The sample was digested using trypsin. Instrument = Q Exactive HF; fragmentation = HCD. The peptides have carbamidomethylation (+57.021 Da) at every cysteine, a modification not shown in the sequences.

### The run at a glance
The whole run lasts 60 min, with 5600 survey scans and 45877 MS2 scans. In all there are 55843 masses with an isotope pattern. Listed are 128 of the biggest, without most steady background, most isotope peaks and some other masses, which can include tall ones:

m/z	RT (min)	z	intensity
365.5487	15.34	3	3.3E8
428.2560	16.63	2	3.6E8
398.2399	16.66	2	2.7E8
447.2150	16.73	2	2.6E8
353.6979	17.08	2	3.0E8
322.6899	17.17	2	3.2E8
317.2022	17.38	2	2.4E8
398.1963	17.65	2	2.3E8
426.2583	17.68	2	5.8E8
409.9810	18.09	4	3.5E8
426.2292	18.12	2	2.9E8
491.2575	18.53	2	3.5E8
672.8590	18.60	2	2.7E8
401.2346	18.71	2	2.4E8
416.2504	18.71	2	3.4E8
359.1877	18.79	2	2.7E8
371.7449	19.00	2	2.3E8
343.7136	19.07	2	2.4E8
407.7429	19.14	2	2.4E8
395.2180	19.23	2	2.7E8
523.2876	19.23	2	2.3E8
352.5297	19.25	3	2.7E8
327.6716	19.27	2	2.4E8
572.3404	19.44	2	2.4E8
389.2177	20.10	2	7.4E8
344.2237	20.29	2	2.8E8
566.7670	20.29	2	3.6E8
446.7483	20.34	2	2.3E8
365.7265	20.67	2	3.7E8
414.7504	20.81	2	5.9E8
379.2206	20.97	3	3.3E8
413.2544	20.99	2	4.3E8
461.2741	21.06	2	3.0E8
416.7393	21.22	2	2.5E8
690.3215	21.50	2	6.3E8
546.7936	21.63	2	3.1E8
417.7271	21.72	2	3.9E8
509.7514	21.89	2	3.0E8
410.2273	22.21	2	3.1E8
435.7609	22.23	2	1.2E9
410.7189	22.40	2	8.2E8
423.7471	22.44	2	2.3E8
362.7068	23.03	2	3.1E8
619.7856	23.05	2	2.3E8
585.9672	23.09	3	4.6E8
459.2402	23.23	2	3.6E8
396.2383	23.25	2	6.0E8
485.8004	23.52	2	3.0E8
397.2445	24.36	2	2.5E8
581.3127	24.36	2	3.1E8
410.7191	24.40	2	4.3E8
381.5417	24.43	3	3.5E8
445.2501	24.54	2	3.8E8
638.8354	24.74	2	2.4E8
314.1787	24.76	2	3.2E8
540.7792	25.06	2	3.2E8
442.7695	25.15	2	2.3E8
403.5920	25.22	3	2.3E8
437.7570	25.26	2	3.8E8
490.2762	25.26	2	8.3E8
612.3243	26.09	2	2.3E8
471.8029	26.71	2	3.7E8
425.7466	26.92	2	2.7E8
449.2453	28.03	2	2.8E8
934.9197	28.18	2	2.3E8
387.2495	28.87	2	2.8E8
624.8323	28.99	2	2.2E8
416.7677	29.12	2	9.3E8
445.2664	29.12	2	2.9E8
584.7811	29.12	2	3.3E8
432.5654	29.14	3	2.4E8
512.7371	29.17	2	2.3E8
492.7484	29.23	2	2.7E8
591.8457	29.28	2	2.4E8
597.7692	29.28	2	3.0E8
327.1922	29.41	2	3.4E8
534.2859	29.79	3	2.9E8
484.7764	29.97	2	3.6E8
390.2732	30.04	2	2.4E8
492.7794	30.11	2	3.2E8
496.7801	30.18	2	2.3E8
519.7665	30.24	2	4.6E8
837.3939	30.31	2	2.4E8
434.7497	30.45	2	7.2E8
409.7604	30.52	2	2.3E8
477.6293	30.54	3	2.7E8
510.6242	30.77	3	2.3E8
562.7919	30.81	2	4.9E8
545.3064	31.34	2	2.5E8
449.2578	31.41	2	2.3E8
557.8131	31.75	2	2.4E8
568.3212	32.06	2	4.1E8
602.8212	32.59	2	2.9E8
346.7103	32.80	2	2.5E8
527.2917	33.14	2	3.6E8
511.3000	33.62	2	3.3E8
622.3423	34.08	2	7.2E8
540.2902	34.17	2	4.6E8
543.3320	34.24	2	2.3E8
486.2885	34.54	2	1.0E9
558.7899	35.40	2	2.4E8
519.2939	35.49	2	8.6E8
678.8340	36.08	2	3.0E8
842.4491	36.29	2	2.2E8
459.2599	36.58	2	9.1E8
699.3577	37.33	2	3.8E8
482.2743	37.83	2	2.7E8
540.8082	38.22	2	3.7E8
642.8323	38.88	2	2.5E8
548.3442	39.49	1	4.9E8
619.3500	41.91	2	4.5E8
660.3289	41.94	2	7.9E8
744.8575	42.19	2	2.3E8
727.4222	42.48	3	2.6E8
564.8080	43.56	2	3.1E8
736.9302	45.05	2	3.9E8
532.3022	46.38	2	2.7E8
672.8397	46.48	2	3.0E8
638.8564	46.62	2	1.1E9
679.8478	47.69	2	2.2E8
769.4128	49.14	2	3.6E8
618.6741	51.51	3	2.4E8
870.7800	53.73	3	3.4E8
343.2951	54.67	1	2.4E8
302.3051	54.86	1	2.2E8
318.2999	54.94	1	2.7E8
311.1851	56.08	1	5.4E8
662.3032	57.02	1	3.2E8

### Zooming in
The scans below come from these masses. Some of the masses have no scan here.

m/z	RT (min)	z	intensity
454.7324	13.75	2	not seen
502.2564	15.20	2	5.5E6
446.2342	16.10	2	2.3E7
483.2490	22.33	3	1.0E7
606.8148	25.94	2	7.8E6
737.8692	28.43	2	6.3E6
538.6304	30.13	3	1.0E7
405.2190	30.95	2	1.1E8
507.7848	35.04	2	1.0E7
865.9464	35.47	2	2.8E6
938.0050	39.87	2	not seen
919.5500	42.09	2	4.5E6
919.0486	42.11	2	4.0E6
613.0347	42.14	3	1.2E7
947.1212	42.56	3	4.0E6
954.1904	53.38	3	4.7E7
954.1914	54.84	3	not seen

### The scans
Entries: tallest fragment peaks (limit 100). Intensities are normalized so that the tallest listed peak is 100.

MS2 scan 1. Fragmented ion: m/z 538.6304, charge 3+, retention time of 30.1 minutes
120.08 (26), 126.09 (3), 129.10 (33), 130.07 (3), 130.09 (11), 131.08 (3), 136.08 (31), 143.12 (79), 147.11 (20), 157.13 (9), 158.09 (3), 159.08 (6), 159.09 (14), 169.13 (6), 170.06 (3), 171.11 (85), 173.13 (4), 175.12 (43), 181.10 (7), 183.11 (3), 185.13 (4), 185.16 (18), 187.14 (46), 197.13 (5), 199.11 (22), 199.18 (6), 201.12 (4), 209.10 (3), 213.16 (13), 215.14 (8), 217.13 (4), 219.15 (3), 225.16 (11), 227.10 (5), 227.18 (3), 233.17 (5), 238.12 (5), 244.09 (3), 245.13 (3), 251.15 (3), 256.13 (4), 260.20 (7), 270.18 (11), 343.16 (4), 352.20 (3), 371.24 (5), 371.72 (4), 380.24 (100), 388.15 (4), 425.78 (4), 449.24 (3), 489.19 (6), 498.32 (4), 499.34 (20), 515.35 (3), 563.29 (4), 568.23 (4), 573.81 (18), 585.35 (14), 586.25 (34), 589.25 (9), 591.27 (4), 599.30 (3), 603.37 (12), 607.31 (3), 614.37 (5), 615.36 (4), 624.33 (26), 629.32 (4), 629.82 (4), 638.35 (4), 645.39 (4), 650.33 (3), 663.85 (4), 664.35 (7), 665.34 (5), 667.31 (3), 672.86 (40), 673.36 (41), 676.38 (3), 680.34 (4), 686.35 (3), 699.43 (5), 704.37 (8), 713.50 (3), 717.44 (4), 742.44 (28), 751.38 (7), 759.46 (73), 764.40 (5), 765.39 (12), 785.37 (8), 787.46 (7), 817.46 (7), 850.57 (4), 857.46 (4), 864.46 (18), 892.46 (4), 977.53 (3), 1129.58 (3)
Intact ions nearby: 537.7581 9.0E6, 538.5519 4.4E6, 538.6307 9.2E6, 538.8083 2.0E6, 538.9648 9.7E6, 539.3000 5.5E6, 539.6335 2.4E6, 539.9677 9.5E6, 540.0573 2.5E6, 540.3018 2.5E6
Plausible peptides:
1. GLVPTGSQDPFALRR: almost certain
Fragment annotation: 120.08 [imm. F], 131.08 [TG-CO internal], 143.12 [a2], 157.13 [AL-CO internal], 158.09 [y1-NH3], 159.08 [TG internal], 169.13 [VP-CO internal], 171.11 [b2], 175.12 [y1], 181.10 [PT-H2O internal], 185.13 [AL internal], 185.16 [LV-CO internal], 197.13 [VP internal], 199.11 [PT internal], 213.16 [LV internal], 217.13 [PF-CO internal], 238.12 [PTG-H2O internal], 244.09 [QD internal], 245.13 [PF internal], 256.13 [PTG internal], 270.18 [b3], 343.16 [PTGS internal], 371.72 [y6-NH3 2+], 380.24 [y6 2+], 388.15 [GSQD internal], 498.32 [y4-NH3], 515.35 [y4], 573.81 [y10 2+], 585.35 [PFALR internal], 586.25 [PTGSQD internal], 624.33 [y11 2+], 645.39 [y5-NH3], 663.85 [y12-H2O 2+], 664.35 [y12-NH3 2+], 672.86 [y12 2+], 673.36 [y12 2+ iso1], 742.44 [y6-NH3], 759.46 [y6], 857.46 [y7-NH3], 1129.58 [y10-NH3]

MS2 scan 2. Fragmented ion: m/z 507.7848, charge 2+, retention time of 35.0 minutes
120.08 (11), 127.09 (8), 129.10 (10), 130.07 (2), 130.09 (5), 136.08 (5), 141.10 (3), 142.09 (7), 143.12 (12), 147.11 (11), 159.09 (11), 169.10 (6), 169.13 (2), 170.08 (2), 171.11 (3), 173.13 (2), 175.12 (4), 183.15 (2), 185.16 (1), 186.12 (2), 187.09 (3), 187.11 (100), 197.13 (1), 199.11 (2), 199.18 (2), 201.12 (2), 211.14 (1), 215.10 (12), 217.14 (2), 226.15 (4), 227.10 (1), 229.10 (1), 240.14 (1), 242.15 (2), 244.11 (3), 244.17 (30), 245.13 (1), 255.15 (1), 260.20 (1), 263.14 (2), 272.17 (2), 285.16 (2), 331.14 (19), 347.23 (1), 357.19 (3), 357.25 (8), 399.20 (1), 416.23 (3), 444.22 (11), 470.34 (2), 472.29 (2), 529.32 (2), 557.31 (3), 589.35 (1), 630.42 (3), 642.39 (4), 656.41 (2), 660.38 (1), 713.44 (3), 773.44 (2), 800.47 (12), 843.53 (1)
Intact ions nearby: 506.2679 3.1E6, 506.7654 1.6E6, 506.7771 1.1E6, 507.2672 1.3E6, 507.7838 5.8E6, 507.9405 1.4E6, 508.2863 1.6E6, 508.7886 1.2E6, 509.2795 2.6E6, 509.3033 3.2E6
Plausible peptides:
1. DVSGWILPK: almost certain
Fragment annotation: 129.10 [y1-H2O], 130.09 [y1-NH3], 147.11 [y1], 159.09 [imm. W], 183.15 [LP-CO internal], 187.11 [a2], 211.14 [LP internal], 215.10 [b2], 226.15 [y2-H2O], 244.17 [y2], 331.14 [SGW internal], 357.19 [GWI internal], 357.25 [y3], 444.22 [SGWI internal], 470.34 [y4], 656.41 [y5], 713.44 [y6], 800.47 [y7]

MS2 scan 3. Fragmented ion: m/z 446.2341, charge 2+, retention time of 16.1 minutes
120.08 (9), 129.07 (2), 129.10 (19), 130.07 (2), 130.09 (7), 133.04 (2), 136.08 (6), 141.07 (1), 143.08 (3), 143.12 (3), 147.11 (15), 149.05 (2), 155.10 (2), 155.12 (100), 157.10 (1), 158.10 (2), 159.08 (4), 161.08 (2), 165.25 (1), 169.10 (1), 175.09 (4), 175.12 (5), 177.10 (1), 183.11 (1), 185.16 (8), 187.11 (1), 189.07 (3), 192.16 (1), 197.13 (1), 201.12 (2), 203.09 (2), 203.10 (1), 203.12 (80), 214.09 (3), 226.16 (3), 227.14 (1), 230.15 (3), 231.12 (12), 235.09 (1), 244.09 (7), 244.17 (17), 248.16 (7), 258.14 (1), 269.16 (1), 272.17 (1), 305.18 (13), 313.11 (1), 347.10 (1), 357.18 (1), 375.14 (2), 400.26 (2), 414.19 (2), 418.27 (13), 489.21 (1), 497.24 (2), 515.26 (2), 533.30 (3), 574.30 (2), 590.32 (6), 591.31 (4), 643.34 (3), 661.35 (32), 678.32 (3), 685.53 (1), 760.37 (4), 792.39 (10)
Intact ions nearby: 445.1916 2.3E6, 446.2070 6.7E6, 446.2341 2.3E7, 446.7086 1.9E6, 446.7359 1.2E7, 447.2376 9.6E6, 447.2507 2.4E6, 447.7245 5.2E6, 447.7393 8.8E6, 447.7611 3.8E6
Plausible peptides:
1. VMAGDLGTK: almost certain
Fragment annotation: 129.07 [AG internal], 129.10 [y1-H2O], 130.09 [y1-NH3], 141.07 [GT-H2O internal], 147.11 [y1], 159.08 [GT internal], 175.09 [MA-CO internal], 201.12 [y4-NH3 2+], 203.09 [MA internal], 203.12 [a2], 230.15 [y2-H2O], 231.12 [b2], 244.09 [AGD internal], 248.16 [y2], 258.14 [y5-H2O 2+], 305.18 [y3], 357.18 [AGDL internal], 375.14 [MAGD internal], 400.26 [y4-H2O], 418.27 [y4], 533.30 [y5], 590.32 [y6], 643.34 [y7-H2O], 661.35 [y7], 792.39 [y8]

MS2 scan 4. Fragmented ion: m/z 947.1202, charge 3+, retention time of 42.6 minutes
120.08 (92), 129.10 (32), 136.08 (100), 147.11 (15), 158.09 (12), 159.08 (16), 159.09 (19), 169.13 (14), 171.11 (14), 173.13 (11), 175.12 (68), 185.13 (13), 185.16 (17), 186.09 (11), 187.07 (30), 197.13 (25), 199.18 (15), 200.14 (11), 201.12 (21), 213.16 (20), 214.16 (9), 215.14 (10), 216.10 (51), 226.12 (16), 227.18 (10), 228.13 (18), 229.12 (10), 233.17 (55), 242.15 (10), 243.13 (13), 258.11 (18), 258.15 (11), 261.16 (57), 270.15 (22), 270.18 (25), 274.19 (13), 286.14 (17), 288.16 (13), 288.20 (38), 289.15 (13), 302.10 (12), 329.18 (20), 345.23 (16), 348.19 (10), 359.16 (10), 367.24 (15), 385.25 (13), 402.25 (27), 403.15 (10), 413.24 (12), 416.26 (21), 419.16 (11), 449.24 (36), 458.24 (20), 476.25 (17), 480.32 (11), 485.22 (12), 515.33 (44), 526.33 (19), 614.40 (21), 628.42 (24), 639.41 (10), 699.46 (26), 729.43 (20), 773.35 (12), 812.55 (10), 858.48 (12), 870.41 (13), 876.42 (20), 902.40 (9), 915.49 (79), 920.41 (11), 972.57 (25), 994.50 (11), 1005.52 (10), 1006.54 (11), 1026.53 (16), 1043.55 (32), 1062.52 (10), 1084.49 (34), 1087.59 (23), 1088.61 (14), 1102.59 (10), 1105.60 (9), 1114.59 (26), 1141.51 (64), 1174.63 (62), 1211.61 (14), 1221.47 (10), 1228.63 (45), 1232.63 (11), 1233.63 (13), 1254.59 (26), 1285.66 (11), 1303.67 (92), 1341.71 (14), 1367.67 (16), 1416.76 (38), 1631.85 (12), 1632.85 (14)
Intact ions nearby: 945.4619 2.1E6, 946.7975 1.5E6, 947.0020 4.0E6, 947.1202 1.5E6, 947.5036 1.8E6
Plausible peptides:
1. DAGNGEDLFNGEYLINAQGEDVVAGIR with an M+3 precursor: more likely than not
2. DAGNGEDLFN[+0.9840]GEYLINAQGEDVVAGIR with an M+2 precursor: less likely
The 1 Da shift has two readings: isotope or deamidation.
Fragment annotation, assuming the first: 120.08 [imm. F], 136.08 [imm. Y], 158.09 [y1-NH3], 159.08 [a2], 175.12 [y1], 187.07 [b2], 216.10 [a3], 228.13 [VAG internal], 242.15 [AGI internal], 270.18 [VVA internal], 288.20 [y2], 302.10 [GED internal], 345.23 [y3], 416.26 [y4], 449.24 [y9-H2O 2+], 515.33 [y5], 614.40 [y6], 729.43 [y7], 858.48 [y8], 915.49 [y9], 1026.53 [y10-NH3], 1043.55 [y10], 1114.59 [y11], 1211.61 [y22 2+], 1228.63 [y12], 1341.71 [y13]

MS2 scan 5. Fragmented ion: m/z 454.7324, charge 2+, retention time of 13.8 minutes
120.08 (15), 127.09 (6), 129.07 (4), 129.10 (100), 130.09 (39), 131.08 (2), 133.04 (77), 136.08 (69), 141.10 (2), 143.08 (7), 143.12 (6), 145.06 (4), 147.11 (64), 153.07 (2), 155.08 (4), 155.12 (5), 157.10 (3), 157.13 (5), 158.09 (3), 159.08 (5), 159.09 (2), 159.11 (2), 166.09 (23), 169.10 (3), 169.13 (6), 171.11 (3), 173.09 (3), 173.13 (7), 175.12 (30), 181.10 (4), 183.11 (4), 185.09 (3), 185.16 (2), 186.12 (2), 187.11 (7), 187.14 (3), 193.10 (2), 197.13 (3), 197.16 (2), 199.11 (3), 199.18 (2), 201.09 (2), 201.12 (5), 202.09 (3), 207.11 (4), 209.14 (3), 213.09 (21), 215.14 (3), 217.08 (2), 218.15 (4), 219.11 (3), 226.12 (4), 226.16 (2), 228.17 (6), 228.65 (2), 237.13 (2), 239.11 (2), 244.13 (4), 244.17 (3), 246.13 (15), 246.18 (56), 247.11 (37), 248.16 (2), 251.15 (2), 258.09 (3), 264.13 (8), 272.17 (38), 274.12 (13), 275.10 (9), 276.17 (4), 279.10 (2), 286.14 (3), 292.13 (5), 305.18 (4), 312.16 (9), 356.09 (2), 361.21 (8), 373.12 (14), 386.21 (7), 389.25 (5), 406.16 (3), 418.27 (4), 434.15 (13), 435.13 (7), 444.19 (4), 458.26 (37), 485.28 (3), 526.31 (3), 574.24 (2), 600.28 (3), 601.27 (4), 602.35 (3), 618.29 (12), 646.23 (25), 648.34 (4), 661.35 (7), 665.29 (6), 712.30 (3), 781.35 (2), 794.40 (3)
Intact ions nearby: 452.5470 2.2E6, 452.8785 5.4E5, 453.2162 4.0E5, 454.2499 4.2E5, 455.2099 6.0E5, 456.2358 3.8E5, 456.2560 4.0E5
Plausible peptides:
1. VM[+15.9949]AGDLGTK with an M+1 precursor: almost certain
Fragment annotation: 129.10 [y1-H2O], 130.09 [y1-NH3], 147.11 [y1], 183.11 [b2-CH4SO], 201.12 [y4-NH3 2+], 248.16 [y2], 305.18 [y3], 418.27 [y4], 661.35 [y7]

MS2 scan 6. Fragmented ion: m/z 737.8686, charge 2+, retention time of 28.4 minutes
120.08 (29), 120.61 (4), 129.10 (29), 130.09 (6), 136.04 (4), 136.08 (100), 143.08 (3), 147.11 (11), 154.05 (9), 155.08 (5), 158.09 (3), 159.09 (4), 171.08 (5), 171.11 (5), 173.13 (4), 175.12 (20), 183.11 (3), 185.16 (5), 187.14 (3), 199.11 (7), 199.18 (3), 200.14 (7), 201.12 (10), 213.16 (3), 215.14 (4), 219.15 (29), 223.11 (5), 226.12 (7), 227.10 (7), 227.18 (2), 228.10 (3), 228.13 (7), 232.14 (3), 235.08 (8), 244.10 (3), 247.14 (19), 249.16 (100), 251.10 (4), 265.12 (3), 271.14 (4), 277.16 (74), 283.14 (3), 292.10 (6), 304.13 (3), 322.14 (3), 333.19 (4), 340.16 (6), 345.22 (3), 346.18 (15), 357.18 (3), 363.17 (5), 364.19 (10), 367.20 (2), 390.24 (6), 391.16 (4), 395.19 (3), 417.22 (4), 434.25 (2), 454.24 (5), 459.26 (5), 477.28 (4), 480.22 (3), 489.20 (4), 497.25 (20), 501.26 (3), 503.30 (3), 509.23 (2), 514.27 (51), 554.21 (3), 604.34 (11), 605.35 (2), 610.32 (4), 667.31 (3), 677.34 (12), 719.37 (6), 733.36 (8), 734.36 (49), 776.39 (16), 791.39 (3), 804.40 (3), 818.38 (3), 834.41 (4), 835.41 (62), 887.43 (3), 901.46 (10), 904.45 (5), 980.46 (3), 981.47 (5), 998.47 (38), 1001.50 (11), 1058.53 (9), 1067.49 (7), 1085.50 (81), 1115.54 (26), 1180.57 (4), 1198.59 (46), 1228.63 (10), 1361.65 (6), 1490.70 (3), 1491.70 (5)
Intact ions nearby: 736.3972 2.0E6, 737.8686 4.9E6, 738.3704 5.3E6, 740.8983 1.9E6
Plausible peptides:
1. IYLSYTGYPGGQR: almost certain
Fragment annotation: 136.08 [imm. Y], 155.08 [PG internal], 158.09 [y1-NH3], 173.13 [LS-CO internal], 175.12 [y1], 183.11 [LS-H2O internal], 201.12 [LS internal], 223.11 [SY-CO internal], 249.16 [a2], 251.10 [SY internal], 265.12 [YT internal], 277.16 [b2], 304.13 [YTG-H2O internal], 322.14 [YTG internal], 340.16 [PGGQ internal], 346.18 [YLS-H2O internal], 364.19 [YLS internal], 390.24 [b3], 417.22 [y4], 459.26 [b4-H2O], 477.28 [b4], 497.25 [y5-NH3], 514.27 [y5], 677.34 [y6], 734.36 [y7], 818.38 [y8-NH3], 835.41 [y8], 980.46 [y9-H2O], 998.47 [y9], 1058.53 [b9], 1067.49 [y10-H2O], 1085.50 [y10], 1115.54 [b10], 1180.57 [y11-H2O], 1198.59 [y11], 1361.65 [y12]
Looks chimeric with: FVIGGPQGDTGLTGR (2+), giving 232.14 [y2], 247.14 [b2], 333.19 [y3], 604.34 [y6], 719.37 [y7], 776.39 [y8], 904.45 [y9], 1001.50 [y10], 1228.63 [y13]

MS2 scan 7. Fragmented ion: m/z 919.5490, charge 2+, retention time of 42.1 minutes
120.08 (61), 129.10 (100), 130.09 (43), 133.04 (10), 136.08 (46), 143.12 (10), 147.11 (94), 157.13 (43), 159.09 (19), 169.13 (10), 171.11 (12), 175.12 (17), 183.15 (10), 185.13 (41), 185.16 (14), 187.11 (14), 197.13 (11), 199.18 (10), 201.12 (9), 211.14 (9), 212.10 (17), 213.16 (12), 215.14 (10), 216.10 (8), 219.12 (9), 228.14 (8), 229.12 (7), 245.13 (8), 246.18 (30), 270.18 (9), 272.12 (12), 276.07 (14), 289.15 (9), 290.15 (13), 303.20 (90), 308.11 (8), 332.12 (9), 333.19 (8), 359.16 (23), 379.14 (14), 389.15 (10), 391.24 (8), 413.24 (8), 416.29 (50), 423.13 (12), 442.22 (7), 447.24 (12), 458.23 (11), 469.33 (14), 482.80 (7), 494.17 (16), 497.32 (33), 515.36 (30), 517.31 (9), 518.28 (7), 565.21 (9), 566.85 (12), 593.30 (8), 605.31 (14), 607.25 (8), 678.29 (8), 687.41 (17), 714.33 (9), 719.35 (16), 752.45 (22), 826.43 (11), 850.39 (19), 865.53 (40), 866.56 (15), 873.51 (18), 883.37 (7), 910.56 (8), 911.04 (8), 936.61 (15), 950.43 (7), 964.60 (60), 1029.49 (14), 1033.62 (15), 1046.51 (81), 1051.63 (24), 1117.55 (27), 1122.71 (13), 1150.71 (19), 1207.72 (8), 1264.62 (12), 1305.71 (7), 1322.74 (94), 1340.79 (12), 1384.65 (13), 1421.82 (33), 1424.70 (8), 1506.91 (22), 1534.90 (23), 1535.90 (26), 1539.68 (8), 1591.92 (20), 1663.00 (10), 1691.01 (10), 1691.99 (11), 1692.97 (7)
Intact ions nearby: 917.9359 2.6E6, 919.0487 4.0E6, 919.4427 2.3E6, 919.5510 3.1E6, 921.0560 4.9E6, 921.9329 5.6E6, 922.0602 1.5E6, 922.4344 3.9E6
Plausible peptides:
1. RLNIPSALVSVGDVIGVK with an M+1 precursor: almost certain
Fragment annotation: 129.10 [y1-H2O], 130.09 [y1-NH3], 143.12 [IG-CO internal], 147.11 [y1], 157.13 [AL-CO internal], 171.11 [IG internal], 183.15 [IP-CO internal], 185.13 [AL internal], 185.16 [LV-CO internal], 187.11 [VS internal], 211.14 [IP internal], 213.16 [LV internal], 228.14 [LN internal], 246.18 [y2], 270.18 [VIG internal], 272.12 [VGD internal], 303.20 [y3], 359.16 [SVGD internal], 416.29 [y4], 469.33 [a4], 482.80 [b9 2+], 497.32 [b4], 515.36 [y5], 517.31 [b10-H2O 2+], 566.85 [b11-H2O 2+], 687.41 [y7], 752.45 [b7], 865.53 [b8], 873.51 [y9], 964.60 [b9], 1033.62 [b10-H2O], 1051.63 [b10], 1150.71 [b11], 1207.72 [b12], 1305.71 [b13-NH3], 1322.74 [b13], 1340.79 [y14], 1421.82 [b14], 1506.91 [a15], 1534.90 [b15], 1535.90 [b15 iso1], 1591.92 [b16], 1663.00 [y17-H2O], 1691.01 [b17]

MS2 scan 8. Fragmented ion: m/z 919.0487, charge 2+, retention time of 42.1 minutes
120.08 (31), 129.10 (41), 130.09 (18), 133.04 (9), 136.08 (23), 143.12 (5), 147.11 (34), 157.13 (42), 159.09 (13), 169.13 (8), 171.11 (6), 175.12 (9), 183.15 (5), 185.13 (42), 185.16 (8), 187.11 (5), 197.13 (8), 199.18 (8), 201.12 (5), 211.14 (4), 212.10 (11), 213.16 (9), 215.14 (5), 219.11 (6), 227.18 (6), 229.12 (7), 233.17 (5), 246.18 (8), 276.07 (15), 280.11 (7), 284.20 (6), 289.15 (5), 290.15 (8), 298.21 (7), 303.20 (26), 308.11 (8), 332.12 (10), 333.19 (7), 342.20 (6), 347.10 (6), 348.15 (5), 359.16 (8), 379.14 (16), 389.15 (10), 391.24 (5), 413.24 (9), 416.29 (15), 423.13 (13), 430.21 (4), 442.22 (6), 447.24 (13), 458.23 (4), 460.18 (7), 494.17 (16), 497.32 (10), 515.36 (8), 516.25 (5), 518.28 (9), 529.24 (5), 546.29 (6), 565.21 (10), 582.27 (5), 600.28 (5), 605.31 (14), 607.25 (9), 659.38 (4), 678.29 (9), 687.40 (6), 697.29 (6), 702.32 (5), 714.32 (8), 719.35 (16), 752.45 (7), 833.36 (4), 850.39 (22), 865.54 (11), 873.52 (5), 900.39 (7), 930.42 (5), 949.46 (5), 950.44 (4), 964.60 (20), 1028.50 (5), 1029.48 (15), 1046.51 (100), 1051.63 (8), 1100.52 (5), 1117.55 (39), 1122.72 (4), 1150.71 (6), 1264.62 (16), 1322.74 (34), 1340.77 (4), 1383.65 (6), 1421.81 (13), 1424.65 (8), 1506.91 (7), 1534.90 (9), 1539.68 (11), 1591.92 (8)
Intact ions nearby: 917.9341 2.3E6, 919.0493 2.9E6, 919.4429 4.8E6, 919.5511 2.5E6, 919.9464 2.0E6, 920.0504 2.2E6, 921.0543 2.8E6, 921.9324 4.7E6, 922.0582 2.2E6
Plausible peptides:
1. RLNIPSALVSVGDVIGVK: almost certain
Fragment annotation: 129.10 [y1-H2O], 130.09 [y1-NH3], 147.11 [y1], 246.18 [y2], 284.20 [ALV internal], 303.20 [y3], 359.16 [SVGD internal], 416.29 [y4], 497.32 [b4], 515.36 [y5], 687.40 [y7], 752.45 [b7], 873.52 [y9], 964.60 [b9], 1051.63 [b10], 1150.71 [b11], 1322.74 [b13], 1340.77 [y14], 1421.81 [b14], 1506.91 [a15], 1534.90 [b15], 1591.92 [b16]

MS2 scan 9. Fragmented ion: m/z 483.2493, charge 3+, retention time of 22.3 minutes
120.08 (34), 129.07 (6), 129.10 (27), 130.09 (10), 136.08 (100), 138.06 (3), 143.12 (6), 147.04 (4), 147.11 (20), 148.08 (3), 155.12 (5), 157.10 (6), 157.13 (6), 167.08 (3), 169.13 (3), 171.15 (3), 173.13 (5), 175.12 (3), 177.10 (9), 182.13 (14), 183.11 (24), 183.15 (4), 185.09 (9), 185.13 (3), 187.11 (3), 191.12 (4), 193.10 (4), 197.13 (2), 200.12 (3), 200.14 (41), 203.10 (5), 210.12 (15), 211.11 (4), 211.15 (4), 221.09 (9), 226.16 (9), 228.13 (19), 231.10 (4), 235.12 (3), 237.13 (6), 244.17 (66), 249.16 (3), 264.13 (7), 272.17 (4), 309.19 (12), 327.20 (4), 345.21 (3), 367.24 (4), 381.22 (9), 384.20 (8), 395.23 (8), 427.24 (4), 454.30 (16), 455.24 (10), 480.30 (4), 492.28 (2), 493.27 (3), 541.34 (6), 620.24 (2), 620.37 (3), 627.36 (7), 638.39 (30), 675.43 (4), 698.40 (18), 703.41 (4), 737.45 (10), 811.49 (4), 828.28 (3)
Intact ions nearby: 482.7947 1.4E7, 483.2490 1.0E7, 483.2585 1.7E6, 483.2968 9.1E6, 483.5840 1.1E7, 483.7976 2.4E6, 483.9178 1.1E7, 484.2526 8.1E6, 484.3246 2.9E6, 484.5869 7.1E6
Plausible peptides:
1. YGAGNSSIAFVHPK: almost certain
Fragment annotation: 120.08 [imm. F], 129.07 [GA internal], 129.10 [y1-H2O], 130.09 [y1-NH3], 136.08 [imm. Y], 147.11 [y1], 157.13 [IA-CO internal], 185.13 [IA internal], 191.12 [y3 2+], 193.10 [a2], 221.09 [b2], 226.16 [y2-H2O], 235.12 [HP internal], 237.13 [VH internal], 244.17 [y2], 264.13 [a3], 381.22 [y3], 384.20 [FVH internal], 455.24 [AFVH internal], 480.30 [y4], 493.27 [y9 2+], 620.24 [b7-NH3], 627.36 [y5], 698.40 [y6], 811.49 [y7]

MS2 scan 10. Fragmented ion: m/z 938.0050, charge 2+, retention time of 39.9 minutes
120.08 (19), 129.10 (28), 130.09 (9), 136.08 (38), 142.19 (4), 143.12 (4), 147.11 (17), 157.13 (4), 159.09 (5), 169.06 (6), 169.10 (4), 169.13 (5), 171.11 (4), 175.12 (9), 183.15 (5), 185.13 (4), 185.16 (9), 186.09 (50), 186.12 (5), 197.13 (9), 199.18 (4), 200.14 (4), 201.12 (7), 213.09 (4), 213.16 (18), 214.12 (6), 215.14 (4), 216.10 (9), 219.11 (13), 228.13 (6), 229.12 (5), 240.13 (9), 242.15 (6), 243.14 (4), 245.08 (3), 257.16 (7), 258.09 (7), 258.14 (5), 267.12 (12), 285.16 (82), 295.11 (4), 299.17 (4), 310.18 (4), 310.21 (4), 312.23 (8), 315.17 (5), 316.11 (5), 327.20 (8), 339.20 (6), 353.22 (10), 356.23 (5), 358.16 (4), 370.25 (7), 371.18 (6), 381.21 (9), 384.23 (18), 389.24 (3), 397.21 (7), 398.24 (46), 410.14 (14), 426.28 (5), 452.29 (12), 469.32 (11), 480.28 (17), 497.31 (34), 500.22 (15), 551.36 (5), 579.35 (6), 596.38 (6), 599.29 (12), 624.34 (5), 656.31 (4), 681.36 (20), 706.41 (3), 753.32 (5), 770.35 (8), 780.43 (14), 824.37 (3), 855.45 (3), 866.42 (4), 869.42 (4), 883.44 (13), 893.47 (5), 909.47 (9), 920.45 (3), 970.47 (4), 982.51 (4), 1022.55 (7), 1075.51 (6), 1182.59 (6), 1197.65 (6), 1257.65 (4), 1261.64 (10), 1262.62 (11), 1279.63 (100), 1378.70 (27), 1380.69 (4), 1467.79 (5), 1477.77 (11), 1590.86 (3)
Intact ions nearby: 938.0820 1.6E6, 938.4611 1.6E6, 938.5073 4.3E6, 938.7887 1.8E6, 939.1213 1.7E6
Plausible peptides:
1. ANVLVVPCLEVGNISYK: almost certain
Fragment annotation: 129.10 [y1-H2O], 130.09 [y1-NH3], 136.08 [imm. Y], 147.11 [y1], 169.06 [b2-NH3], 169.13 [VP-CO internal], 185.16 [VL-CO internal], 186.09 [b2], 186.12 [NV-CO internal], 197.13 [VP internal], 200.14 [NI-CO internal], 201.12 [IS internal], 213.16 [VL internal], 214.12 [NV internal], 215.14 [LE-CO internal], 228.13 [NI internal], 229.12 [EV internal], 243.14 [LE internal], 257.16 [a3], 258.09 [PC internal], 285.16 [b3], 310.18 [y2], 312.23 [VLV internal], 315.17 [NIS internal], 327.20 [NVL internal], 370.25 [a4], 371.18 [PCL internal], 381.21 [b4-NH3], 384.23 [VGNI internal], 397.21 [y3], 398.24 [b4], 469.32 [a5], 480.28 [b5-NH3], 497.31 [b5], 500.22 [PCLE internal], 579.35 [b6-NH3], 596.38 [b6], 599.29 [PCLEV internal], 624.34 [y5], 681.36 [y6], 780.43 [y7], 909.47 [y8], 1022.55 [y9], 1182.59 [y10], 1261.64 [y11-H2O], 1279.63 [y11], 1378.70 [y12], 1477.77 [y13], 1590.86 [y14]

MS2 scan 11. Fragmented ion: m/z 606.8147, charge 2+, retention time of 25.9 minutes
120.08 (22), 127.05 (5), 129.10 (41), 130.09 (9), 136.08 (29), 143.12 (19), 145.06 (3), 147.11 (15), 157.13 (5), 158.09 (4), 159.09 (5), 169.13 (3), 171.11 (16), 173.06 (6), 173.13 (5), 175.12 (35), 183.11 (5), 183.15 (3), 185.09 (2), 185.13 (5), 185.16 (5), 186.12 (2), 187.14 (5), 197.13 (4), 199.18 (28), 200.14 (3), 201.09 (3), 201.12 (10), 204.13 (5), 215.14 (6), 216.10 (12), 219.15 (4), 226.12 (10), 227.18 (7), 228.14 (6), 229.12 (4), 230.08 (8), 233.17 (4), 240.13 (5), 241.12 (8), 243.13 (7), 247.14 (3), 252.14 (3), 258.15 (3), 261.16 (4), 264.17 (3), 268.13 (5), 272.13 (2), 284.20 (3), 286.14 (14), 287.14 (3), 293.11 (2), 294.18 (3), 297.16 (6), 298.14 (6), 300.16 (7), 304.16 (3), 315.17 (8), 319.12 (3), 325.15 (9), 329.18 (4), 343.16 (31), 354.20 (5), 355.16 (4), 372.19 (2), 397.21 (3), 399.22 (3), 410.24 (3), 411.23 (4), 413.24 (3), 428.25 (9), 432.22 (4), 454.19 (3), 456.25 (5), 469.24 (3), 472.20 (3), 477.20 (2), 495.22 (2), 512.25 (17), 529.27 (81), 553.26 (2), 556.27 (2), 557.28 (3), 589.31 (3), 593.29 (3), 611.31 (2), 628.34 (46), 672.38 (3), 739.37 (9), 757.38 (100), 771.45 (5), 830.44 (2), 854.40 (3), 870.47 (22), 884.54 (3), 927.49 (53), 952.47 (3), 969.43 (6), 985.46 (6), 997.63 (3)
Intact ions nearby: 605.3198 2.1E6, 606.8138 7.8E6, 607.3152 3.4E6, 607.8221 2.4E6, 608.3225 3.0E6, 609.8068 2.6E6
Plausible peptides:
1. GDLGIEVPQER: almost certain
Fragment annotation: 143.12 [LG-CO internal], 145.06 [a2], 158.09 [y1-NH3], 169.13 [VP-CO internal], 171.11 [LG internal], 173.06 [b2], 175.12 [y1], 197.13 [VP internal], 201.12 [DL-CO internal], 215.14 [IE-CO internal], 226.12 [PQ internal], 229.12 [DL internal], 243.13 [IE internal], 258.15 [a3], 268.13 [b3-H2O], 284.20 [LGI internal], 286.14 [b3], 300.16 [GIE internal], 304.16 [y2], 315.17 [a4], 325.15 [b4-H2O], 343.16 [b4], 355.16 [PQE internal], 399.22 [DLGI internal], 413.24 [LGIE internal], 428.25 [a5], 432.22 [y3], 456.25 [b5], 512.25 [y4-NH3], 529.27 [y4], 611.31 [y5-NH3], 628.34 [y5], 739.37 [y6-H2O], 757.38 [y6], 870.47 [y7], 927.49 [y8]

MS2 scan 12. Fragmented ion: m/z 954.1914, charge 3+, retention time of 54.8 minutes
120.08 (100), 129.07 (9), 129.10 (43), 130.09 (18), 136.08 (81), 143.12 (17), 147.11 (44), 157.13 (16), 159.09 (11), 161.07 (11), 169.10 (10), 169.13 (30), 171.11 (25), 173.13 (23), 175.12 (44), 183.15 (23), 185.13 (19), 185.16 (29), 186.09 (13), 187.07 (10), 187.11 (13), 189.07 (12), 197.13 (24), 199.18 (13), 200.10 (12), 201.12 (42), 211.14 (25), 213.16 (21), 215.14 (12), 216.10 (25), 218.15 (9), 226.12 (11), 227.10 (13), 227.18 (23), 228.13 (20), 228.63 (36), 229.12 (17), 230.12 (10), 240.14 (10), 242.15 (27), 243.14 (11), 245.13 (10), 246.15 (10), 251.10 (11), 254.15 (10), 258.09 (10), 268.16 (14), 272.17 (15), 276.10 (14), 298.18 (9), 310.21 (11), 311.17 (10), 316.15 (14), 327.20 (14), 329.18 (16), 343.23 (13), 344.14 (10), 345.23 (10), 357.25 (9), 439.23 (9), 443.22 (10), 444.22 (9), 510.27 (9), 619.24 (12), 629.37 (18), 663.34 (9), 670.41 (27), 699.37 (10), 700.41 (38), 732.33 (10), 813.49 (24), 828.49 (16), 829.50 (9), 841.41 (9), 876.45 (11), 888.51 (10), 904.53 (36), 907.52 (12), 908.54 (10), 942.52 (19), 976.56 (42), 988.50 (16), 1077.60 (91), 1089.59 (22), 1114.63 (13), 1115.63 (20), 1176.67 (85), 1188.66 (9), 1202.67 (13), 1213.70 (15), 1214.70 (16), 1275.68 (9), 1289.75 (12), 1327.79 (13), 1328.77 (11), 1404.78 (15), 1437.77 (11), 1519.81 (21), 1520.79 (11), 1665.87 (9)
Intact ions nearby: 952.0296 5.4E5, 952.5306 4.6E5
Plausible peptides:
1. VINPFVTGVFGALAGAASVFGNTPLDVVK: highly likely
Fragment annotation: 120.08 [imm. F], 129.10 [y1-H2O], 130.09 [y1-NH3], 147.11 [y1], 173.13 [y3 2+], 185.16 [a2], 213.16 [b2], 327.20 [b3], 670.41 [y6], 942.52 [y9], 1089.59 [y10], 1188.66 [y11], 1202.67 [b12], 1275.68 [y12]

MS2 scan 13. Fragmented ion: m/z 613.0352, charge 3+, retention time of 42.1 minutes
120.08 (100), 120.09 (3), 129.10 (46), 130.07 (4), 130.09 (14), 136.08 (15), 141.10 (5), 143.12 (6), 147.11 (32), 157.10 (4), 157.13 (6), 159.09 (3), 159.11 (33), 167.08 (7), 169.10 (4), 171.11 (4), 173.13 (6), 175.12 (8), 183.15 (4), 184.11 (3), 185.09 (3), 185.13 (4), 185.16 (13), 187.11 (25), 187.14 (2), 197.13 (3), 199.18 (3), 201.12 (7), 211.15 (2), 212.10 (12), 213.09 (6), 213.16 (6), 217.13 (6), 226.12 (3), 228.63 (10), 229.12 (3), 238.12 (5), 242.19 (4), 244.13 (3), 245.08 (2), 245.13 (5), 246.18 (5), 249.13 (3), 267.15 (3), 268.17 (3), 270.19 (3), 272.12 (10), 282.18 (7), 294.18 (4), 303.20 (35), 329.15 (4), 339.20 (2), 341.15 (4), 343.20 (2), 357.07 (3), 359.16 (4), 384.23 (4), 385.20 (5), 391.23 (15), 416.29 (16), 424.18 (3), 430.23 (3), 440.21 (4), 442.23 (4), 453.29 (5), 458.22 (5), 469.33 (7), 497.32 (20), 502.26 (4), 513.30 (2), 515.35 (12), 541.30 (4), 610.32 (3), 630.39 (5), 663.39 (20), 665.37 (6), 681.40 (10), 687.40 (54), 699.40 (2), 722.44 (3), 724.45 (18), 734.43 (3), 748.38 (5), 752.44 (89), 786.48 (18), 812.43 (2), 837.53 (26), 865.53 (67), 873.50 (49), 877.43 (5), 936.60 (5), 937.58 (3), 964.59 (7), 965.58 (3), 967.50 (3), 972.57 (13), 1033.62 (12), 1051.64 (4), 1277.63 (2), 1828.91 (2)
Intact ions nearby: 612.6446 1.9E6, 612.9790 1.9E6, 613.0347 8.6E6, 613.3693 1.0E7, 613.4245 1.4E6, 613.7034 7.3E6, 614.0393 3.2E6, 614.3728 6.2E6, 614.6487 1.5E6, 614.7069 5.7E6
The same neutral mass as scan 8, at another charge and at about the same time. Recurring here: that scan's b10, y1, y2, y3, y4, y5, y7 and y9.
Plausible peptides:
1. RLNIPSALVSVGDVIGVK: almost certain
Fragment annotation: 129.10 [y1-H2O], 130.09 [y1-NH3], 143.12 [IG-CO internal], 147.11 [y1], 157.10 [VG internal], 157.13 [AL-CO internal], 159.11 [VS-CO internal], 167.08 [PS-H2O internal], 169.10 [VS-H2O internal], 171.11 [IG internal], 183.15 [IP-CO internal], 184.11 [b3-NH3 2+], 185.09 [PS internal], 185.13 [AL internal], 185.16 [LV-CO internal], 187.11 [VS internal], 211.15 [IP internal], 213.16 [LV internal], 226.12 [SVG-H2O internal], 244.13 [SVG internal], 246.18 [y2], 272.12 [VGD internal], 303.20 [y3], 343.20 [VSVG internal], 359.16 [SVGD internal], 384.23 [b3], 385.20 [GDVI internal], 416.29 [y4], 469.33 [a4], 497.32 [b4], 515.35 [y5], 630.39 [y6], 663.39 [b6-H2O], 681.40 [b6], 687.40 [y7], 724.45 [a7], 734.43 [b7-H2O], 752.44 [b7], 786.48 [y8], 837.53 [a8], 865.53 [b8], 873.50 [y9], 936.60 [a9], 964.59 [b9], 972.57 [y10], 1033.62 [b10-H2O], 1051.64 [b10]

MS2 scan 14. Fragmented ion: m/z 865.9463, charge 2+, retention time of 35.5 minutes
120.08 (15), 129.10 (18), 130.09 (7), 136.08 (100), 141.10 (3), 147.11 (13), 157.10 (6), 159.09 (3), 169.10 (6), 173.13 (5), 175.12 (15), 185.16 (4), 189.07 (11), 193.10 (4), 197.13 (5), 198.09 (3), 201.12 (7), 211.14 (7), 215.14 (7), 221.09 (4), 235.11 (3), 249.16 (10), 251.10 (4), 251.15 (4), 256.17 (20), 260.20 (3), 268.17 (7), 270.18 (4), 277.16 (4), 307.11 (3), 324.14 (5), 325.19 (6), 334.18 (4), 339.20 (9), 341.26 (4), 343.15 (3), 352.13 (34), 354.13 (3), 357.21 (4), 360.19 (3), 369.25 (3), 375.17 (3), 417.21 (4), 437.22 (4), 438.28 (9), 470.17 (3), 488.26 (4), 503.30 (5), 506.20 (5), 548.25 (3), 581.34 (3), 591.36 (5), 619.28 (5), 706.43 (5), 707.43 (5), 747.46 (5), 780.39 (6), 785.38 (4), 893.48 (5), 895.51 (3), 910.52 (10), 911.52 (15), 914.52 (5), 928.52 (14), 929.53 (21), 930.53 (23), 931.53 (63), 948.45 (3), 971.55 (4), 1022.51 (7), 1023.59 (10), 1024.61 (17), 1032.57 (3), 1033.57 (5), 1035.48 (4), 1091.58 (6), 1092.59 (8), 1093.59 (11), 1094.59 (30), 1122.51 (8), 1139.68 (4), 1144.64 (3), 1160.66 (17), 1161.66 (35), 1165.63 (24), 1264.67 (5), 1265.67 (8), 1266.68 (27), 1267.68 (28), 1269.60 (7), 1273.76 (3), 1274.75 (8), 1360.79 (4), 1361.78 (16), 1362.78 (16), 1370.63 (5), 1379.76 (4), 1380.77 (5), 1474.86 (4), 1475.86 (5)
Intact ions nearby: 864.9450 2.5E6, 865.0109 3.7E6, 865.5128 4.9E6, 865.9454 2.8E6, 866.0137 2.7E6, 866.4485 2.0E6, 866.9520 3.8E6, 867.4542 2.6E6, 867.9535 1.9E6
Plausible peptides:
1. MGYLTAYPTNLGTGLR with an M+3 precursor: more likely than not
Fragment annotation: 136.08 [imm. Y], 175.12 [y1], 189.07 [b2], 324.14 [a3], 334.18 [GYL internal], 352.13 [b3], 503.30 [y5], 910.52 [y9-H2O], 911.52 [y9-H2O iso1], 928.52 [y9], 929.53 [y9 iso1], 930.53 [y9 iso2], 931.53 [y9 iso3], 1091.58 [y10], 1092.59 [y10 iso1], 1093.59 [y10 iso2], 1094.59 [y10 iso3]

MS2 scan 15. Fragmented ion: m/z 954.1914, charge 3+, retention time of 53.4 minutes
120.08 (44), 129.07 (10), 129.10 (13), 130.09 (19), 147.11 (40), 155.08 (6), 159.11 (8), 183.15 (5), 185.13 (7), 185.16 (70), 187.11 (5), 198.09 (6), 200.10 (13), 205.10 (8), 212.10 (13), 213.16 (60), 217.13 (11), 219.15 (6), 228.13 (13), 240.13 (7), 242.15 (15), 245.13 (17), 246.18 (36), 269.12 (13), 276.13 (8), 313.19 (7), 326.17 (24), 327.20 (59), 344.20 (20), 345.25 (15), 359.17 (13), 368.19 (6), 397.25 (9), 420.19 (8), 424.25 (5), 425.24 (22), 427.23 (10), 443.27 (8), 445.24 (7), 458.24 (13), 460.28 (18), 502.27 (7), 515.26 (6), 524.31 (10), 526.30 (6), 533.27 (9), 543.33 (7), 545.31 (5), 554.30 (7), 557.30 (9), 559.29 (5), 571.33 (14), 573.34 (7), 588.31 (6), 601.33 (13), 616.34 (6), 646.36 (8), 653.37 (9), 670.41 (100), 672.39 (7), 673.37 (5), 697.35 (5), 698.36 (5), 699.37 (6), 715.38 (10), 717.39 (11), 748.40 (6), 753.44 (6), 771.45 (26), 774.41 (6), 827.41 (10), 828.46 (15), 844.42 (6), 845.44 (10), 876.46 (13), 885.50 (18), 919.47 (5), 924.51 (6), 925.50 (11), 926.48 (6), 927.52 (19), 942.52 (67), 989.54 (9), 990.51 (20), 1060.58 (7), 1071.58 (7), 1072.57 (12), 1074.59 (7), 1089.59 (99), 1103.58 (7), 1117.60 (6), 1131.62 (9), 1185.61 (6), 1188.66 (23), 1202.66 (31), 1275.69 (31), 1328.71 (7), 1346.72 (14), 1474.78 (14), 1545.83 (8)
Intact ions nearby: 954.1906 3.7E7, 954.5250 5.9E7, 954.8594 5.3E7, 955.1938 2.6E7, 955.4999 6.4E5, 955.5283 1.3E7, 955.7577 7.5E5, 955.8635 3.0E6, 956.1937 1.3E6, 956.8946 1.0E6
The same precursor as scan 12. The peaks in common include that scan's b3, b12, y1, y6, y9, y10, y11 and y12.
Plausible peptides:
1. VINPFVTGVFGALAGAASVFGNTPLDVVK: almost certain
Fragment annotation: 120.08 [imm. F], 129.07 [GA internal], 129.10 [y1-H2O], 130.09 [y1-NH3], 147.11 [y1], 159.11 [SV-CO internal], 185.13 [AL internal], 185.16 [a2], 187.11 [SV internal], 200.10 [AGA internal], 205.10 [FG internal], 212.10 [NP internal], 213.16 [b2], 217.13 [PF-CO internal], 228.13 [IN internal], 242.15 [GAL internal], 245.13 [PF internal], 246.18 [y2], 276.13 [FGA internal], 313.19 [GALA internal], 326.17 [PLD internal], 327.20 [b3], 344.20 [PFV internal], 345.25 [y3], 359.17 [NPF internal], 420.19 [FGNT internal], 424.25 [b4], 425.24 [PLDV internal], 445.24 [PFVT internal], 458.24 [NPFV internal], 460.28 [y4], 502.27 [PFVTG internal], 524.31 [PLDVV internal], 543.33 [a5], 545.31 [y10 2+], 554.30 [b5-NH3], 571.33 [b5], 601.33 [PFVTGV internal], 653.37 [b6-NH3], 670.41 [y6], 828.46 [b8], 885.50 [y8], 924.51 [y9-H2O], 925.50 [y9-NH3], 927.52 [b9], 942.52 [y9], 1071.58 [y10-H2O], 1072.57 [y10-NH3], 1074.59 [b10], 1089.59 [y10], 1131.62 [b11], 1185.61 [b12-NH3], 1188.66 [y11], 1202.66 [b12], 1275.69 [y12], 1328.71 [y13-H2O], 1346.72 [y13], 1474.78 [y15], 1545.83 [y16]

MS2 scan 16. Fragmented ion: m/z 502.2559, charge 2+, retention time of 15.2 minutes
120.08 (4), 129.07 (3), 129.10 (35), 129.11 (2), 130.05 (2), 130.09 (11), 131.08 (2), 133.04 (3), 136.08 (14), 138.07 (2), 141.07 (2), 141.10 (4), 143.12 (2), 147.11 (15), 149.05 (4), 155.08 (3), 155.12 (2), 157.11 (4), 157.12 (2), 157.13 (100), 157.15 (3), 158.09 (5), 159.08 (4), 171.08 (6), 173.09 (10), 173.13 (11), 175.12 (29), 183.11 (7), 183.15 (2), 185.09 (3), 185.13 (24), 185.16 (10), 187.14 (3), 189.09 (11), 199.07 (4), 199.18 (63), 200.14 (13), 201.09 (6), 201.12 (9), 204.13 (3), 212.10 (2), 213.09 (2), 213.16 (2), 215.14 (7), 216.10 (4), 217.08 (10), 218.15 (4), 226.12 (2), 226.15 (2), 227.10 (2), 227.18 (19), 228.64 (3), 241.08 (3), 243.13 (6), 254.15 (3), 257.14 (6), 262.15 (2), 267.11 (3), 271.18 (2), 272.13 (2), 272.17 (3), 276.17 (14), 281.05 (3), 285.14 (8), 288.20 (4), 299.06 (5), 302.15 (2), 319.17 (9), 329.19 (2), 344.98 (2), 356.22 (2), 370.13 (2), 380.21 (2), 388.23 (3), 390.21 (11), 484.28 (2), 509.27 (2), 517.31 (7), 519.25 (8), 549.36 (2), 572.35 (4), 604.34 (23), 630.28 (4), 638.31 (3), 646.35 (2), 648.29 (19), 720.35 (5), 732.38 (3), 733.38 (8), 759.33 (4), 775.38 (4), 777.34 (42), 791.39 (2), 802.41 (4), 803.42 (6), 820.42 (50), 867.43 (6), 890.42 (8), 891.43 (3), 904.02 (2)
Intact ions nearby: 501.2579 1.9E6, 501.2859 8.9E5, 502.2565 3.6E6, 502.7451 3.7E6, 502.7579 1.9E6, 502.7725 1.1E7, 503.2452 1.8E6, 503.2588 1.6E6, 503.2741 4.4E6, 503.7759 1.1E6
Plausible peptides:
1. LLEEEAGSR: almost certain
Fragment annotation: 129.11 [imm. R], 157.11 [y1-H2O], 158.09 [y1-NH3], 175.12 [y1], 199.18 [a2], 216.10 [AGS internal], 227.18 [b2], 262.15 [y2], 302.15 [y3-NH3], 319.17 [y3], 356.22 [b3], 390.21 [y4], 519.25 [y5], 630.28 [y6-H2O], 648.29 [y6], 759.33 [y7-H2O], 777.34 [y7], 890.42 [y8]
Looks chimeric with: AISESGTAIR (2+), giving 185.13 [b2], 288.20 [y2], 517.31 [y5], 604.34 [y6], 733.38 [y7], 820.42 [y8]

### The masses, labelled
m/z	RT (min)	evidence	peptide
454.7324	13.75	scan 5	VM[+15.9949]AGDLGTK with an M+1 precursor
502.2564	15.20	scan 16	LLEEEAGSR
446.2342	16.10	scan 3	VMAGDLGTK
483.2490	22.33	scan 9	YGAGNSSIAFVHPK
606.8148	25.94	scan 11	GDLGIEVPQER
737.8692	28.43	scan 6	IYLSYTGYPGGQR
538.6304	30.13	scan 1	GLVPTGSQDPFALRR
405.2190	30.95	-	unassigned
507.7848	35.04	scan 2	DVSGWILPK
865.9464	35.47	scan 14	MGYLTAYPTNLGTGLR with an M+3 precursor (uncertain)
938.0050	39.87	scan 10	ANVLVVPCLEVGNISYK
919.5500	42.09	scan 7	RLNIPSALVSVGDVIGVK with an M+1 precursor
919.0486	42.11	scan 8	RLNIPSALVSVGDVIGVK
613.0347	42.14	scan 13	RLNIPSALVSVGDVIGVK
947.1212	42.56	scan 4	DAGNGEDLFNGEYLINAQGEDVVAGIR with an M+3 precursor (uncertain)
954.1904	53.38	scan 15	VINPFVTGVFGALAGAASVFGNTPLDVVK
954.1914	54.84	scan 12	VINPFVTGVFGALAGAASVFGNTPLDVVK